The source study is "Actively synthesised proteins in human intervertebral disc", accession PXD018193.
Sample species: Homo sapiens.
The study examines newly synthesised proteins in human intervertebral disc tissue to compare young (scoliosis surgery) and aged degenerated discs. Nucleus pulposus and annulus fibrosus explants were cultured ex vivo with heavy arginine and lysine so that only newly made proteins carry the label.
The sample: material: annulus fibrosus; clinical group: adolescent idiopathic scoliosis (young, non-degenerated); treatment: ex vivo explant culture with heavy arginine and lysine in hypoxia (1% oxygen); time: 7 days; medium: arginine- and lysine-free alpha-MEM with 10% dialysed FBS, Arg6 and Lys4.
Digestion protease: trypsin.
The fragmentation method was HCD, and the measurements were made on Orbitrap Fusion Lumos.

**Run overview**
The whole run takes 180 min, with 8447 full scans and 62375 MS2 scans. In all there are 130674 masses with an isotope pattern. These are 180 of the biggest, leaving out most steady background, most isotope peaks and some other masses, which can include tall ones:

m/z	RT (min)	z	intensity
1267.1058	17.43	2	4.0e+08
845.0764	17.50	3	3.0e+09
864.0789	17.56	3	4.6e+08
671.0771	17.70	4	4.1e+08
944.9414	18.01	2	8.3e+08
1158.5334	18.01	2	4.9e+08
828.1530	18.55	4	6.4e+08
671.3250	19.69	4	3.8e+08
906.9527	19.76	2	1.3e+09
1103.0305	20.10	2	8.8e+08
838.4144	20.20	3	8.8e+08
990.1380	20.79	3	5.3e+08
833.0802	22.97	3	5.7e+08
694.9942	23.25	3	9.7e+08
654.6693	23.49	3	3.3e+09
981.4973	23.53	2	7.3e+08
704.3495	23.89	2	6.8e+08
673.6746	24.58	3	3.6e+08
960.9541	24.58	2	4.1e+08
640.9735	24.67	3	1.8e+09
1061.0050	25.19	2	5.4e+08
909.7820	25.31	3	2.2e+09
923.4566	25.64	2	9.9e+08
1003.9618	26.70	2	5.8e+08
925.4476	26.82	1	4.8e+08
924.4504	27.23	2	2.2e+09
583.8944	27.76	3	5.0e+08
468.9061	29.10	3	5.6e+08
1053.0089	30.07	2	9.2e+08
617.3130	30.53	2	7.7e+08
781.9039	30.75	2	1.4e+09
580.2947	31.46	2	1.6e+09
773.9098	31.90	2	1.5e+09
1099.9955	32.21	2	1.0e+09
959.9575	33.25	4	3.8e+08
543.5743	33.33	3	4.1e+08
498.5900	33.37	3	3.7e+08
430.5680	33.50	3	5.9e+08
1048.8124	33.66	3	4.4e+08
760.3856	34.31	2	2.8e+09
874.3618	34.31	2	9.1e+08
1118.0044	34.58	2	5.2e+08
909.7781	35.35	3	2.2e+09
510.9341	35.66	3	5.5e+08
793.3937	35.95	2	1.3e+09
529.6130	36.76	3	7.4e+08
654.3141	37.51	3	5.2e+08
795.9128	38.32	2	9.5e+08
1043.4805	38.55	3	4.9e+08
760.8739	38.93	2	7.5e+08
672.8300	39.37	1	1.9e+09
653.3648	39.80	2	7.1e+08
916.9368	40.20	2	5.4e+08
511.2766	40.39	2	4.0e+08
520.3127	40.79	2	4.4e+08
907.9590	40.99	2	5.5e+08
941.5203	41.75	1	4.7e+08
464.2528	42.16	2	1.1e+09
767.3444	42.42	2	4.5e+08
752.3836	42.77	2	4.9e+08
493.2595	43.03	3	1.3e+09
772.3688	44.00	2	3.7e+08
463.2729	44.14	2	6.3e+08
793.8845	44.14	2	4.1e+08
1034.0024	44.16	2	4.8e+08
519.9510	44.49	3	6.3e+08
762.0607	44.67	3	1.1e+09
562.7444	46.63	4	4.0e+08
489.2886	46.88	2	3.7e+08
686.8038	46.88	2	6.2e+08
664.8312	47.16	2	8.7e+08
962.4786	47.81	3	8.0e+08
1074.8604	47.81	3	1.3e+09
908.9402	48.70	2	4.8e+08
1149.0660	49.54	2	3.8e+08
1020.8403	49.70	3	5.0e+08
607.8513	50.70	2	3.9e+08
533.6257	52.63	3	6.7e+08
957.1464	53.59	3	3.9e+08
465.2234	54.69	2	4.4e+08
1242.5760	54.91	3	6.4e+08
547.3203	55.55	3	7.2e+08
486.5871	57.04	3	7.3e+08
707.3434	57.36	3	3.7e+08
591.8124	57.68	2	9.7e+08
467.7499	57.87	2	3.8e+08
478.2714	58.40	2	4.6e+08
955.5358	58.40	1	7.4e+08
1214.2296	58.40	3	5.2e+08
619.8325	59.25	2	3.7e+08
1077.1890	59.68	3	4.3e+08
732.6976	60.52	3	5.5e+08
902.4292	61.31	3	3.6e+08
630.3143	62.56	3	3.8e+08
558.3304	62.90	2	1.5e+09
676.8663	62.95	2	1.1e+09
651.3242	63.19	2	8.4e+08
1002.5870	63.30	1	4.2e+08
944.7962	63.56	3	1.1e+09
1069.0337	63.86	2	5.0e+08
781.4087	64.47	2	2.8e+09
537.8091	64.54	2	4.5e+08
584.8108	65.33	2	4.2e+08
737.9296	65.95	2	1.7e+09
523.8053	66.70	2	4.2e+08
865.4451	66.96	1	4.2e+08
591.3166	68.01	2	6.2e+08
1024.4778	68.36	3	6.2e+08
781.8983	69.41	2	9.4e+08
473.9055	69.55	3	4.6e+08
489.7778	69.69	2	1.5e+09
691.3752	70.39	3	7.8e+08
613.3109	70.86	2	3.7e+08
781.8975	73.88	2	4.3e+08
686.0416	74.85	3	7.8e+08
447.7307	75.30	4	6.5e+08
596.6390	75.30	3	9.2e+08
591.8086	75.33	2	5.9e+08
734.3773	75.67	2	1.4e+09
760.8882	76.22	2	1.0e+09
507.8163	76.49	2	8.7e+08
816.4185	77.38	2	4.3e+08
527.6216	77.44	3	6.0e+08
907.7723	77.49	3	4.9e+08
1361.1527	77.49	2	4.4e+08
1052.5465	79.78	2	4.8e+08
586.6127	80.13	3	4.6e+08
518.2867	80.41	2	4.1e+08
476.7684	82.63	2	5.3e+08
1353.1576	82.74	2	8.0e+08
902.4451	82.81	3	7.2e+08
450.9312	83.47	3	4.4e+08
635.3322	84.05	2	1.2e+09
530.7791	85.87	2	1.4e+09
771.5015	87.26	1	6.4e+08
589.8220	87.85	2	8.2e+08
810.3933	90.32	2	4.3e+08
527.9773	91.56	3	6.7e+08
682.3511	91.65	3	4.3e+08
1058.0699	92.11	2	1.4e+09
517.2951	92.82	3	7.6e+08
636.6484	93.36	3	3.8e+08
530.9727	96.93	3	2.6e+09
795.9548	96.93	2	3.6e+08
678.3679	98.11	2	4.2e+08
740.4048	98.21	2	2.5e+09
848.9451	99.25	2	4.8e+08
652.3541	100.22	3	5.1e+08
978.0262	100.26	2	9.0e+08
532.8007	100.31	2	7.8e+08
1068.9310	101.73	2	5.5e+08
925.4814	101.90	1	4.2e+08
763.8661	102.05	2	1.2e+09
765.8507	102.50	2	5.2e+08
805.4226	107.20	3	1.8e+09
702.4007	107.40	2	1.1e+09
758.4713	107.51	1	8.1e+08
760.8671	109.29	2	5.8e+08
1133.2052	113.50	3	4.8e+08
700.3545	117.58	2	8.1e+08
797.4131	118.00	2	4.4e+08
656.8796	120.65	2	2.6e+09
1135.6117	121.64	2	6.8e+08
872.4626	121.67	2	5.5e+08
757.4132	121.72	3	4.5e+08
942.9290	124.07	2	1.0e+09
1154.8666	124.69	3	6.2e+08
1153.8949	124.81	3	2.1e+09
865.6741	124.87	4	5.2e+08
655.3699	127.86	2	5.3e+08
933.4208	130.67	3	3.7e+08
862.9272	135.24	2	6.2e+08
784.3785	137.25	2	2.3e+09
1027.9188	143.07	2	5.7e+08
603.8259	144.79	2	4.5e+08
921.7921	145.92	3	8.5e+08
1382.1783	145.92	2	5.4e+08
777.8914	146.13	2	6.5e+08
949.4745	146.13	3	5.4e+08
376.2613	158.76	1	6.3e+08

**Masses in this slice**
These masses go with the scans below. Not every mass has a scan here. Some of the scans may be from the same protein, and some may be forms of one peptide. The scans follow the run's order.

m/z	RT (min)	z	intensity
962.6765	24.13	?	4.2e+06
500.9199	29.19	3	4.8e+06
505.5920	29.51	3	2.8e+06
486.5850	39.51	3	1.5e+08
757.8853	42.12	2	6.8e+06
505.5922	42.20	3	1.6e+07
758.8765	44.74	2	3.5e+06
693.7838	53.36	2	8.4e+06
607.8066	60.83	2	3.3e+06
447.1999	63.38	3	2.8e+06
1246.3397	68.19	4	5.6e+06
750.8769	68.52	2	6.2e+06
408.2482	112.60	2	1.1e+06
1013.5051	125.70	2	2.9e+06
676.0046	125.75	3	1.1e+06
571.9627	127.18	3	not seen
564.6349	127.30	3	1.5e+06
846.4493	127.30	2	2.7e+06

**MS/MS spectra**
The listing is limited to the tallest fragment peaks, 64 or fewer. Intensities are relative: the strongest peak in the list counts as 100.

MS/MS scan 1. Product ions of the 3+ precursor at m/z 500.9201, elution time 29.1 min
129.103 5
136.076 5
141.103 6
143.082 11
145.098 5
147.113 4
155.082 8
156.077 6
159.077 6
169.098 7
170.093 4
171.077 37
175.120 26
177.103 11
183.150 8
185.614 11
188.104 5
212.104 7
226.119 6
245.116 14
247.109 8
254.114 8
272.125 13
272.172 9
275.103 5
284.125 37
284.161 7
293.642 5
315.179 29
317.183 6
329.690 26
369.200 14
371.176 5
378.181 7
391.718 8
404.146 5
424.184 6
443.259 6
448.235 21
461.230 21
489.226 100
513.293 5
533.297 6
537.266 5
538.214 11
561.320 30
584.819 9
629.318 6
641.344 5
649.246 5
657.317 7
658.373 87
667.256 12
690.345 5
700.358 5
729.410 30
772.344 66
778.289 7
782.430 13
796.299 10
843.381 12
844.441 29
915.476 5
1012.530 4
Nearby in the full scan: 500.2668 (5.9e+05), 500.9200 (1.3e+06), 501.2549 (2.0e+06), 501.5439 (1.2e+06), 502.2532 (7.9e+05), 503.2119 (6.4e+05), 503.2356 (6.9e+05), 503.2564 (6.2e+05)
Interpretation: unassigned

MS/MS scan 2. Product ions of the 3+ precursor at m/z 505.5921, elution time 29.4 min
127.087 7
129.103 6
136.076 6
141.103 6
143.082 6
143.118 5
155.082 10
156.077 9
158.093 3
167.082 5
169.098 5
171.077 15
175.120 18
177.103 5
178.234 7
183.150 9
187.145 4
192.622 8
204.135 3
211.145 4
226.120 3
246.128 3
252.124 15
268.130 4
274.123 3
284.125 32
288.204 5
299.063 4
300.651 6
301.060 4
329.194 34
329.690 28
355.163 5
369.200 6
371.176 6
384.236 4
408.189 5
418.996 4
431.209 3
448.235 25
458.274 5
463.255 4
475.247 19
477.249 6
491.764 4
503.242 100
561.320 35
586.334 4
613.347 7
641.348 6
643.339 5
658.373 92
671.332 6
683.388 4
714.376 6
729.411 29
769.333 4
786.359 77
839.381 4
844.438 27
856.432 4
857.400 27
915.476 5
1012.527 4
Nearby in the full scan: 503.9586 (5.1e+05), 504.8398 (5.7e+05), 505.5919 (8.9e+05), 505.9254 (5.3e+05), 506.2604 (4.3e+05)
Interpretation: (cam)-RSAMPADAPLC(cam)LR (0.70)
From: Fibromodulin (FMOD, Q06828), if the peptide is right
Peak labels:
175.12,y1
288.20,y2
448.24,y3
561.32,y4
658.37,y5
329.69,y5²⁺
729.41,y6
844.44,y7
915.48,y8
1012.53,y9
503.24,b4
252.12,b4²⁺
300.65,b5²⁺
671.33,b6
786.36,b7
857.40,b8
158.09,y1-NH3
431.21,y3-NH3
641.35,y5-NH3
769.33,b7-NH3
839.38,b8-H2O
475.25,a4
643.34,a6
141.10,internal-PA-CO
169.10,internal-PA
183.15,internal-PL-CO
211.15,internal-PL
246.13,internal-LC(cam)-CO
274.12,internal-LC(cam)
284.13,internal-PAD
355.16,internal-PADA
371.18,internal-PLC(cam)

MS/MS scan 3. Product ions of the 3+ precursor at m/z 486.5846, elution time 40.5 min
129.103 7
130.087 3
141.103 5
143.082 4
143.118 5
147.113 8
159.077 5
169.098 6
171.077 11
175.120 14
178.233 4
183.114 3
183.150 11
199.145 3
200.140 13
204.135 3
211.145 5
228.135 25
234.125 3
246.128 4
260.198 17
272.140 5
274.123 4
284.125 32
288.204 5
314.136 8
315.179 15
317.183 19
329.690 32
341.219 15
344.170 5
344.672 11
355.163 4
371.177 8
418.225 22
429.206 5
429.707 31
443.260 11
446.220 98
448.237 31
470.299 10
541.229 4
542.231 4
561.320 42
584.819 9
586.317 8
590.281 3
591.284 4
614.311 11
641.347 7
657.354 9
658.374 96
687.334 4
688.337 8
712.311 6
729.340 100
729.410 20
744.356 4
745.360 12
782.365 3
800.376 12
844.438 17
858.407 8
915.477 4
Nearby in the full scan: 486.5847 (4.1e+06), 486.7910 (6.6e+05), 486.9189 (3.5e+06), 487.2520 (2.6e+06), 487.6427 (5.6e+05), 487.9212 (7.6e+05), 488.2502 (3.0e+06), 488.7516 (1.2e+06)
Interpretation: RSAMPADAPLC(cam)LR (0.99)
From: Fibromodulin (FMOD, Q06828)
Peak labels:
175.12,y1
288.20,y2
448.24,y3
561.32,y4
658.37,y5
329.69,y5²⁺
729.41,y6
844.44,y7
915.48,y8
315.18,b3
446.22,b4
272.14,b5²⁺
614.31,b6
729.34,b7
800.38,b8
641.35,y5-NH3
712.31,b7-NH3
782.37,b8-H2O
418.23,a4
586.32,a6
141.10,internal-PA-CO
159.08,internal-SA
169.10,internal-PA
183.15,internal-PL-CO
211.15,internal-PL
246.13,internal-LC(cam)-CO
274.12,internal-LC(cam)
284.13,internal-PAD
355.16,internal-PADA
371.18,internal-PLC(cam)

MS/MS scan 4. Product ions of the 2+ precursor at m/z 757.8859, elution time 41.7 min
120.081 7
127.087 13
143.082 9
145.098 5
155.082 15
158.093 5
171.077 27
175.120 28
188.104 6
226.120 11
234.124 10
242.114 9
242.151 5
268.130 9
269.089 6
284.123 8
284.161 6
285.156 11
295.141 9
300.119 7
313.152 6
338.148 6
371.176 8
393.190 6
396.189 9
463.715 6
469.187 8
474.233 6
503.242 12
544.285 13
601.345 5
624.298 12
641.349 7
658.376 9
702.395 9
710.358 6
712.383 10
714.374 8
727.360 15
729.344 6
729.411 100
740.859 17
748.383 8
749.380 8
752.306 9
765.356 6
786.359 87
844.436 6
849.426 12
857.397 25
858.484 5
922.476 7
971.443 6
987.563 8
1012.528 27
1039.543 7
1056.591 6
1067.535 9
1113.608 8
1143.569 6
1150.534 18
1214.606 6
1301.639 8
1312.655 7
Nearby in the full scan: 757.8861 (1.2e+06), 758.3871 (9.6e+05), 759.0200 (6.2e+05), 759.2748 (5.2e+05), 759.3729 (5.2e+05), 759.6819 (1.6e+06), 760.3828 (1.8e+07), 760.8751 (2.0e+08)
Compared with scan 3, this peptide measures about 57.03 Da heavier. Recurring here: that scan's y1, y5, y6 and y7. Moved by the same mass: scan 3's b4 to 503.24, b7 to 786.36, b8 to 857.40.
Interpretation: (cam)-RSAMPADAPLC(cam)LR (0.85)
From: Fibromodulin (FMOD, Q06828)
Peak labels:
175.12,y1
658.38,y5
729.41,y6
844.44,y7
1012.53,y9
1143.57,y10
1214.61,y11
1301.64,y12
503.24,b4
786.36,b7
857.40,b8
1067.54,b10
158.09,y1-NH3
641.35,y5-NH3
712.38,y6-NH3
1039.54,a10
284.12,internal-PAD
371.18,internal-PLC(cam)

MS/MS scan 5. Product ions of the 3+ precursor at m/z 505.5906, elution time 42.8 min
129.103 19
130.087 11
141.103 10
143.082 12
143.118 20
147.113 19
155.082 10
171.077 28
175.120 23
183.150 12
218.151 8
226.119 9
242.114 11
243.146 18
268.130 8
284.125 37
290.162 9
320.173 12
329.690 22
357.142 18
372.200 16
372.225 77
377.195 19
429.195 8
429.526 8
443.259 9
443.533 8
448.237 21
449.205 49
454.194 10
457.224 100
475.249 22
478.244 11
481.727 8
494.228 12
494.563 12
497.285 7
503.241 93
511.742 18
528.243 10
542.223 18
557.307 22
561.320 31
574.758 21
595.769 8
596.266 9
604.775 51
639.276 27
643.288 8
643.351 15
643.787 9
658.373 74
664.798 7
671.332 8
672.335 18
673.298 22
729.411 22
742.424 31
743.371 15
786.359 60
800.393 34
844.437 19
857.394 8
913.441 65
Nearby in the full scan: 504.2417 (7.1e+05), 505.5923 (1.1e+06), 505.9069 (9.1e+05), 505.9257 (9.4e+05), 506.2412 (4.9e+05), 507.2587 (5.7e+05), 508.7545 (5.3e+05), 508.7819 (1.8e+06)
Same neutral mass as scan 4, at another charge. Shared peaks include scan 4's b4, b7, b8, y1, y5, y6 and y7.
Interpretation: (cam)-RSAMPADAPLC(cam)LR (0.60)
From: Fibromodulin (FMOD, Q06828), if the peptide is right
Peak labels:
175.12,y1
448.24,y3
561.32,y4
658.37,y5
329.69,y5²⁺
729.41,y6
844.44,y7
372.20,b3
503.24,b4
671.33,b6
786.36,b7
857.39,b8
475.25,a4
284.13,internal-PAD

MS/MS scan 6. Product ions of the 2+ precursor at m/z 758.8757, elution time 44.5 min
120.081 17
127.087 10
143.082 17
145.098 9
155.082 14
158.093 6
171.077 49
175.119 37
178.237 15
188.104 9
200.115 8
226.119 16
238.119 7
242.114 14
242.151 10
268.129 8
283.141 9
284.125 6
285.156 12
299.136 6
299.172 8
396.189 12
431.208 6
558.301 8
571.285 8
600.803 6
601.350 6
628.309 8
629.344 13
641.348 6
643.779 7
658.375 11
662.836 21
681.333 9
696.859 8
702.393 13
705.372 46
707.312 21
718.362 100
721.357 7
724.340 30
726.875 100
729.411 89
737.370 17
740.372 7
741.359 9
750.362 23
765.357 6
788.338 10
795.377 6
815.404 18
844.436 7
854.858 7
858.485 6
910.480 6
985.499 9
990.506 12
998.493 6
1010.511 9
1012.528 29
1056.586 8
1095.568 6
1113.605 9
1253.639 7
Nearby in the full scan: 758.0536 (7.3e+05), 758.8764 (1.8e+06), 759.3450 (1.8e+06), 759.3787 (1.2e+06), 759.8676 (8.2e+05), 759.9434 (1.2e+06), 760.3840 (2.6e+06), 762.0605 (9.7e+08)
Against scan 4, the neutral mass is about 1.98 Da heavier. The peaks in common include that scan's y1, y5, y6, y7 and y9. Moved by the same mass: scan 4's b7 to 788.34.
Interpretation: (carb)-RSAM(ox)PADAPLC(cam)LR (0.85)
From: Fibromodulin (FMOD, Q06828)
Peak labels:
175.12,y1
658.38,y5
729.41,y6
844.44,y7
1012.53,y9
200.12,b1
788.34,b7
158.09,y1-NH3
431.21,y3-NH3
641.35,y5-NH3
1095.57,y10-CH4SO
571.29,y10-H2O²⁺
1253.64,y12-CH4SO
724.34,b7-CH4SO
795.38,b8-CH4SO
726.88,prec-CH4SO²⁺
750.36,prec-NH3²⁺
284.13,internal-PAD

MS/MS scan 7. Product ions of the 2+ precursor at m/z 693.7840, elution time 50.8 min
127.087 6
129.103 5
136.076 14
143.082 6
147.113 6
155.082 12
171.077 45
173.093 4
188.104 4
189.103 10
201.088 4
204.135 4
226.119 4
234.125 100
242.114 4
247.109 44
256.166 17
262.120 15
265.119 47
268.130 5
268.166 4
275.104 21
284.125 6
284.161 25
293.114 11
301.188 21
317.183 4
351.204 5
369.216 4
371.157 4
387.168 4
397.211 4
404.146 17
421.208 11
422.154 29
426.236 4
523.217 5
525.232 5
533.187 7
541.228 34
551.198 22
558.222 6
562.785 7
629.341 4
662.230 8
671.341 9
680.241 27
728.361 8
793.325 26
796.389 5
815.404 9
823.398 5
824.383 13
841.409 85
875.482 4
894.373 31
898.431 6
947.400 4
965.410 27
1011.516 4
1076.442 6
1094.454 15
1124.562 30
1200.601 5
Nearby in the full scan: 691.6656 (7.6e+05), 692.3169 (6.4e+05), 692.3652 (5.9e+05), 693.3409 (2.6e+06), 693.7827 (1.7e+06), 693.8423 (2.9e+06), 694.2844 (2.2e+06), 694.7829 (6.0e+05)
Interpretation: no peptide assigned

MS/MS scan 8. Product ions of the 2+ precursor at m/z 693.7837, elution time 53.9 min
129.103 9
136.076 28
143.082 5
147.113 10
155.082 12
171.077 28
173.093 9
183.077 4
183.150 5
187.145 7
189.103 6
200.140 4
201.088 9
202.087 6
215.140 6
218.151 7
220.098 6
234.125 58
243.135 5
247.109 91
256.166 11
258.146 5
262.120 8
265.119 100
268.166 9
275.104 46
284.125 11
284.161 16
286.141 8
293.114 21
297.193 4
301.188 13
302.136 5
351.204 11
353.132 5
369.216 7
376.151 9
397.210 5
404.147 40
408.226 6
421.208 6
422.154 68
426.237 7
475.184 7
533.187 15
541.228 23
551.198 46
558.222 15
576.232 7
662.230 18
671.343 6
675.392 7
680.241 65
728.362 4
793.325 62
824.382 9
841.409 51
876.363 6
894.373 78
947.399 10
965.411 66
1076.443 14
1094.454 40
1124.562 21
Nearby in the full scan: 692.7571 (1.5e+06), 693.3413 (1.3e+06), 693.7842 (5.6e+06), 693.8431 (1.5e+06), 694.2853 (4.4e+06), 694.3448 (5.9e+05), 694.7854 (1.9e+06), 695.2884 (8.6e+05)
Interpretation: unknown

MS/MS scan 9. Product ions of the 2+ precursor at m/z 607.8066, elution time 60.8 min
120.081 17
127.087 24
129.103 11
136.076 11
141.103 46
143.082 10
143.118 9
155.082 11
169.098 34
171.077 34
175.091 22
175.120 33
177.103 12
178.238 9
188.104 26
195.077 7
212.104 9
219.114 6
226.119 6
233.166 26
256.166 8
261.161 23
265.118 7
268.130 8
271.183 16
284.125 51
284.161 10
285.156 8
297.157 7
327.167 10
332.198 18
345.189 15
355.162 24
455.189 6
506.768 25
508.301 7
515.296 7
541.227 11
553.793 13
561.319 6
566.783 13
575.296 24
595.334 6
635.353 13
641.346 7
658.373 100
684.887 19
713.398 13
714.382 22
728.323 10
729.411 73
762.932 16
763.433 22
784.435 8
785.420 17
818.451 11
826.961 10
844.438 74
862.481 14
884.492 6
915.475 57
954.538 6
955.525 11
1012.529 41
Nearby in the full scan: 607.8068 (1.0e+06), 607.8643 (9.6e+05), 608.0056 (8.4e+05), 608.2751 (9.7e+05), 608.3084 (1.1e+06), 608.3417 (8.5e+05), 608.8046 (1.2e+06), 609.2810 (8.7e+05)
Compared with scan 3, the neutral mass is about 243.13 Da lighter. Recurring here: that scan's y1, y4, y5, y6, y7 and y8.
Interpretation: AMPADAPLC(cam)LR (0.99)
From: Fibromodulin (FMOD, Q06828)
Peak labels:
175.12,y1
561.32,y4
658.37,y5
729.41,y6
844.44,y7
915.48,y8
1012.53,y9
506.77,y9²⁺
641.35,y5-NH3
175.09,a2
284.13,internal-PAD
355.16,internal-PADA

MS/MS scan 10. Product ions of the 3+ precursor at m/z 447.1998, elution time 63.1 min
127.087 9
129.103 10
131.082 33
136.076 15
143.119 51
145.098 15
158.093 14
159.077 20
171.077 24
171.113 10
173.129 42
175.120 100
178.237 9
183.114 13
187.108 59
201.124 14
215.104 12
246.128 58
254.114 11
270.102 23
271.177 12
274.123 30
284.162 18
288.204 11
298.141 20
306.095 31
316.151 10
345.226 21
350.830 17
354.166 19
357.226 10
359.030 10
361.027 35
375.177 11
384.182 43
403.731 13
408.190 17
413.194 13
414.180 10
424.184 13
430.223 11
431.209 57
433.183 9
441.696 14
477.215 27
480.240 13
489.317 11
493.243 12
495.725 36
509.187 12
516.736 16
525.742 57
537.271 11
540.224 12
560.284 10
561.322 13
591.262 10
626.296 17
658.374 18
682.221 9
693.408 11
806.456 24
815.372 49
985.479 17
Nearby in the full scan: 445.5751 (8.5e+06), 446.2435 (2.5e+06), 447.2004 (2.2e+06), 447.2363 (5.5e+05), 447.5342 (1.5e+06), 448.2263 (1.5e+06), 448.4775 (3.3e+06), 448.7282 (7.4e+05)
Against scan 3, the neutral mass is about 118.15 Da lighter. The peaks in common include scan 3's y1, y2, y4 and y5. Moved by the same mass: scan 3's b8 to 682.22 (b7 here).
Interpretation: SAMPADAPLC(cam)LR and a calcium ion in place of two protons (+37.947 Da), position not fixed by the fragments (0.90)
From: Fibromodulin (FMOD, Q06828)
Peak labels:
175.12,y1
288.20,y2
561.32,y4
658.37,y5
441.70,y7²⁺
477.22,y8²⁺
525.74,y9²⁺
350.83,y9³⁺
591.26,y10²⁺
159.08,b2
682.22,b7
158.09,y1-NH3
271.18,y2-NH3
430.22,y3-H2O
431.21,y3-NH3
433.18,y7-NH3²⁺
516.74,y9-H2O²⁺
131.08,a2

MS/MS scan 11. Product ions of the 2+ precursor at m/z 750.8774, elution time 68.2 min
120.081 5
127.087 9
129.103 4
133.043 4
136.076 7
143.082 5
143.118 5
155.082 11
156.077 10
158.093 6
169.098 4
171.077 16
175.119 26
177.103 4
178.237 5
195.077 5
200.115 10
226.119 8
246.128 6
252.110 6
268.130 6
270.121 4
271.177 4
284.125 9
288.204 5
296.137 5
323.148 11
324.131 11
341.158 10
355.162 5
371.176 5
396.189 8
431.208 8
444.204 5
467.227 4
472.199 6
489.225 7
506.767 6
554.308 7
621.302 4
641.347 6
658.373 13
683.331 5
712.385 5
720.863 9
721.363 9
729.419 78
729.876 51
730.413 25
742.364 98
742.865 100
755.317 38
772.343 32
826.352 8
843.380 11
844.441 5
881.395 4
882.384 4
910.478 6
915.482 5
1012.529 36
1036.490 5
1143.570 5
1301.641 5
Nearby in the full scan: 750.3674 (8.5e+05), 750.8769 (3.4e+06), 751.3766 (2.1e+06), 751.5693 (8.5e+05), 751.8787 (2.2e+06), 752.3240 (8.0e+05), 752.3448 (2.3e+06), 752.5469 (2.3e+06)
Relative to scan 4, the neutral mass is about 14.02 Da lighter. The peaks in common include that scan's y1, y5, y7, y9, y10 and y12. Moved by the same mass: scan 4's b4 to 489.23, b7 to 772.34, b8 to 843.38.
Interpretation: (carb)-RSAMPADAPLC(cam)LR (0.90)
From: Fibromodulin (FMOD, Q06828)
Peak labels:
175.12,y1
288.20,y2
658.37,y5
844.44,y7
915.48,y8
1012.53,y9
506.77,y9²⁺
1143.57,y10
1301.64,y12
200.12,b1
489.23,b4
772.34,b7
843.38,b8
158.09,y1-NH3
271.18,y2-NH3
431.21,y3-NH3
641.35,y5-NH3
712.39,y6-NH3
270.12,b2-NH3
341.16,b3-NH3
472.20,b4-NH3
755.32,b7-NH3
826.35,b8-NH3
1036.49,b10-NH3
742.36,prec-NH3²⁺
169.10,internal-PA
284.13,internal-PAD
355.16,internal-PADA
371.18,internal-PLC(cam)
133.04,C(cam) immonium
742.87,prec-NH3²⁺ iso1

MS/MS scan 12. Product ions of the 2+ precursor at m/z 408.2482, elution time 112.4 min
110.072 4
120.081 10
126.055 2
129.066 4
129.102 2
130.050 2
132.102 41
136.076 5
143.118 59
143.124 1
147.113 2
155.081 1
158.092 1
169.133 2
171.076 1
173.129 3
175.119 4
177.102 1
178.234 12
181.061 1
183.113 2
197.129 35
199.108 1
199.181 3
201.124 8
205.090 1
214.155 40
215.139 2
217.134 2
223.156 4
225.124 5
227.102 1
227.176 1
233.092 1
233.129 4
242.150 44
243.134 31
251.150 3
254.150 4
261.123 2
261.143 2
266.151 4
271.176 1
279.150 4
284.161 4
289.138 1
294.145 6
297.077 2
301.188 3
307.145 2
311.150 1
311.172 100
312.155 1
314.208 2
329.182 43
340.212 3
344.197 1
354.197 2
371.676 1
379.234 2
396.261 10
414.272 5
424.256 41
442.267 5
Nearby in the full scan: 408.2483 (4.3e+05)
Interpretation: (cam)-LASLIEI (0.55)
From: Fibromodulin (FMOD, Q06828) (or a close relative), if the peptide is right
Peak labels:
132.10,y1
261.14,y2
242.15,b2
329.18,b3
442.27,b4
243.13,y2-H2O
311.17,b3-H2O
424.26,b4-H2O
143.12,a1
214.16,a2
301.19,a3
414.27,a4
173.13,internal-SL-CO
183.11,internal-SL-H2O
199.18,internal-LI-CO
201.12,internal-SL
227.18,internal-LI
314.21,internal-SLI

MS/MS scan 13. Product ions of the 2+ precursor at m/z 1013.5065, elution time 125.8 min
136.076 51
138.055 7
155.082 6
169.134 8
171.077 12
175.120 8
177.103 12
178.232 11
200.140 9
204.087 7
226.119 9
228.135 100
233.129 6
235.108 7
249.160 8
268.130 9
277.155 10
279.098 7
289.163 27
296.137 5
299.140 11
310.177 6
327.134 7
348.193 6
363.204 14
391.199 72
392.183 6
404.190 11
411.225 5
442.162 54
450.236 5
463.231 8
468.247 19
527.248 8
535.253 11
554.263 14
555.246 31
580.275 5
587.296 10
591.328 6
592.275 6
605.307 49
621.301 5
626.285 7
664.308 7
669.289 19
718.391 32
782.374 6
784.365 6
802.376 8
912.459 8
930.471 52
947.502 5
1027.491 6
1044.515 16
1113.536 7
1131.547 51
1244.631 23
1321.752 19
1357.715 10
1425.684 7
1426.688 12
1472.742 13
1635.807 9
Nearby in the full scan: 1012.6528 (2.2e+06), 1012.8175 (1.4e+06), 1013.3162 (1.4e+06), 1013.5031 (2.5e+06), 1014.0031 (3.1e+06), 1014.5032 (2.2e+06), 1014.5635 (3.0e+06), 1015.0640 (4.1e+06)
Interpretation: (carb)-ALYYDLISNPDIHGTYK (0.90)
From: Pigment epithelium-derived factor (SERPINF1, Q95121, Bos taurus), a common contaminant
Peak labels:
310.18,y2
411.23,y3
468.25,y4
605.31,y5
718.39,y6
930.47,y8
1044.52,y9
1131.55,y10
1244.63,y11
1357.72,y12
1472.74,y13
1635.81,y14
228.14,b2
391.20,b3
554.26,b4
669.29,b5
782.37,b6
450.24,y4-H2O
587.30,y5-H2O
912.46,y8-H2O
1027.49,y9-NH3
1113.54,y10-H2O
200.14,a2
363.20,a3
249.16,internal-LY-CO
277.16,internal-LY
279.10,internal-YD
296.14,internal-HGT
299.14,internal-YY-CO
327.13,internal-YY
392.18,internal-YDL
442.16,internal-YYD
463.23,internal-PDIH
555.25,internal-LYYD
621.30,internal-PDIHGT
136.08,Y immonium

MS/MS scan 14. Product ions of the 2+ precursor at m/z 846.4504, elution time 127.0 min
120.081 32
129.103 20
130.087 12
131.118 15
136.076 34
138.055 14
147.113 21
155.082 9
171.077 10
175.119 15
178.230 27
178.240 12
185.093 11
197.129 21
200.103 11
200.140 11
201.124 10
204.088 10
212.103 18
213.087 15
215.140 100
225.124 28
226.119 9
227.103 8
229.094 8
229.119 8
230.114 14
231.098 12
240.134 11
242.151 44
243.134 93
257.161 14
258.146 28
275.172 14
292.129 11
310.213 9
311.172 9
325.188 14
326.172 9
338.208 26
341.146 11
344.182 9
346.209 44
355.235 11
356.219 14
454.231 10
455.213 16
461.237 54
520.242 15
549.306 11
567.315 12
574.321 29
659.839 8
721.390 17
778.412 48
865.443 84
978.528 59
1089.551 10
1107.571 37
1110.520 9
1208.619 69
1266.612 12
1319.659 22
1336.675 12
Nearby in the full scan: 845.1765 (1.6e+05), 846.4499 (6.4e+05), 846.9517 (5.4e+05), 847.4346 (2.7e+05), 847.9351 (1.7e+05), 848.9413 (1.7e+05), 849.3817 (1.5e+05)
Interpretation: ELLQTELSGFLDAQK (0.99)
From: Protein S100-A1 (S100A1, P23297)
Peak labels:
147.11,y1
275.17,y2
346.21,y3
461.24,y4
574.32,y5
721.39,y6
778.41,y7
865.44,y8
978.53,y9
1107.57,y10
1208.62,y11
1336.68,y12
243.13,b2
356.22,b3
129.10,y1-H2O
130.09,y1-NH3
257.16,y2-H2O
258.15,y2-NH3
1089.55,y10-H2O
1319.66,y12-NH3
659.84,y12-H2O²⁺
225.12,b2-H2O
338.21,b3-H2O
567.32,b5-H2O
215.14,a2
200.10,internal-AQ
201.12,internal-LS
212.10,internal-QT-H2O
213.09,internal-TE-H2O
229.12,internal-LD
230.11,internal-QT
231.10,internal-TE
242.15,internal-LQ
292.13,internal-SGF
326.17,internal-TEL-H2O
344.18,internal-TEL
355.24,internal-LLQ
120.08,F immonium

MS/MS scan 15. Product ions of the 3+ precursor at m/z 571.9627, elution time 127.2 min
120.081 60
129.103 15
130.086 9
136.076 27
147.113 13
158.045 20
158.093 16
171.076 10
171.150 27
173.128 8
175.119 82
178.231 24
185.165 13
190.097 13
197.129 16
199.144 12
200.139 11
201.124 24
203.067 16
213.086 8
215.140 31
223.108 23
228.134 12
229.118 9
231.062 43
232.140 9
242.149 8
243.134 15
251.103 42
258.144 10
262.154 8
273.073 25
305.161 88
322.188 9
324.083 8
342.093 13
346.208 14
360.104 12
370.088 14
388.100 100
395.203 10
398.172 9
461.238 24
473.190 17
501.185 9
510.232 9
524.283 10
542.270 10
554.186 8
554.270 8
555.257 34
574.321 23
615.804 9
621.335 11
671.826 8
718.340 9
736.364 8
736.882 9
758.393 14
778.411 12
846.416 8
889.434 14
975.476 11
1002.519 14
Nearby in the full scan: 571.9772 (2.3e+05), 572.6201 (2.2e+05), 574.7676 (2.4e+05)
Against scan 14, this peptide measures about 21.98 Da heavier. Shared peaks include scan 14's b2, y1, y3, y4, y5 and y7.
Interpretation: ELLQTELSGFLDAQK, carrying a sodium ion in place of a proton (+21.982 Da) at an undetermined site (0.90)
From: Protein S100-A1 (S100A1, P23297)
Peak labels:
147.11,y1
346.21,y3
461.24,y4
574.32,y5
778.41,y7
615.80,y11²⁺
243.13,b2
129.10,y1-H2O
130.09,y1-NH3
258.14,y2-NH3
718.34,b6-H2O
975.48,b9-H2O
215.14,a2
120.08,F immonium

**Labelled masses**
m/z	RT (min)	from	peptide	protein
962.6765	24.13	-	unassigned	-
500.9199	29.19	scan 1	unassigned	-
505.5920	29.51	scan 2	(cam)-RSAMPADAPLC(cam)LR (uncertain)	FMOD, if the peptide is right
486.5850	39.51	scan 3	RSAMPADAPLC(cam)LR	FMOD
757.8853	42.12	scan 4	(cam)-RSAMPADAPLC(cam)LR	FMOD
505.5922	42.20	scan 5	(cam)-RSAMPADAPLC(cam)LR (uncertain)	FMOD, if the peptide is right
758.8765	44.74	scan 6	(carb)-RSAM(ox)PADAPLC(cam)LR	FMOD
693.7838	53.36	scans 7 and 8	unassigned	-
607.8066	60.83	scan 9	AMPADAPLC(cam)LR	FMOD
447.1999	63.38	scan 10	SAMPADAPLC(cam)LR with a calcium ion in place of two protons (+37.947 Da); the site is not settled	FMOD
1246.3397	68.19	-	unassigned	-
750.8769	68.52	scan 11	(carb)-RSAMPADAPLC(cam)LR	FMOD
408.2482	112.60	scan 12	(cam)-LASLIEI (uncertain)	FMOD (or a close relative), if the peptide is right
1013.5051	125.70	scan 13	(carb)-ALYYDLISNPDIHGTYK	SERPINF1 of Bos taurus, a contaminant
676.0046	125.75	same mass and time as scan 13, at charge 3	(carb)-ALYYDLISNPDIHGTYK	SERPINF1 of Bos taurus, a contaminant
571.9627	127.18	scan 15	ELLQTELSGFLDAQK + a sodium ion in place of a proton (+21.982 Da) (site open)	S100A1
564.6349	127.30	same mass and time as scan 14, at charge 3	ELLQTELSGFLDAQK	S100A1
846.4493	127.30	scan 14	ELLQTELSGFLDAQK	S100A1

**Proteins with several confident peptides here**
- Scans 3, 4, 6, 9, 10 and 11: 3 peptides of Fibromodulin (FMOD, Q06828). These scans cover residues 357-369 of its 376 residues. Scans 2, 5 and 12 may belong here too.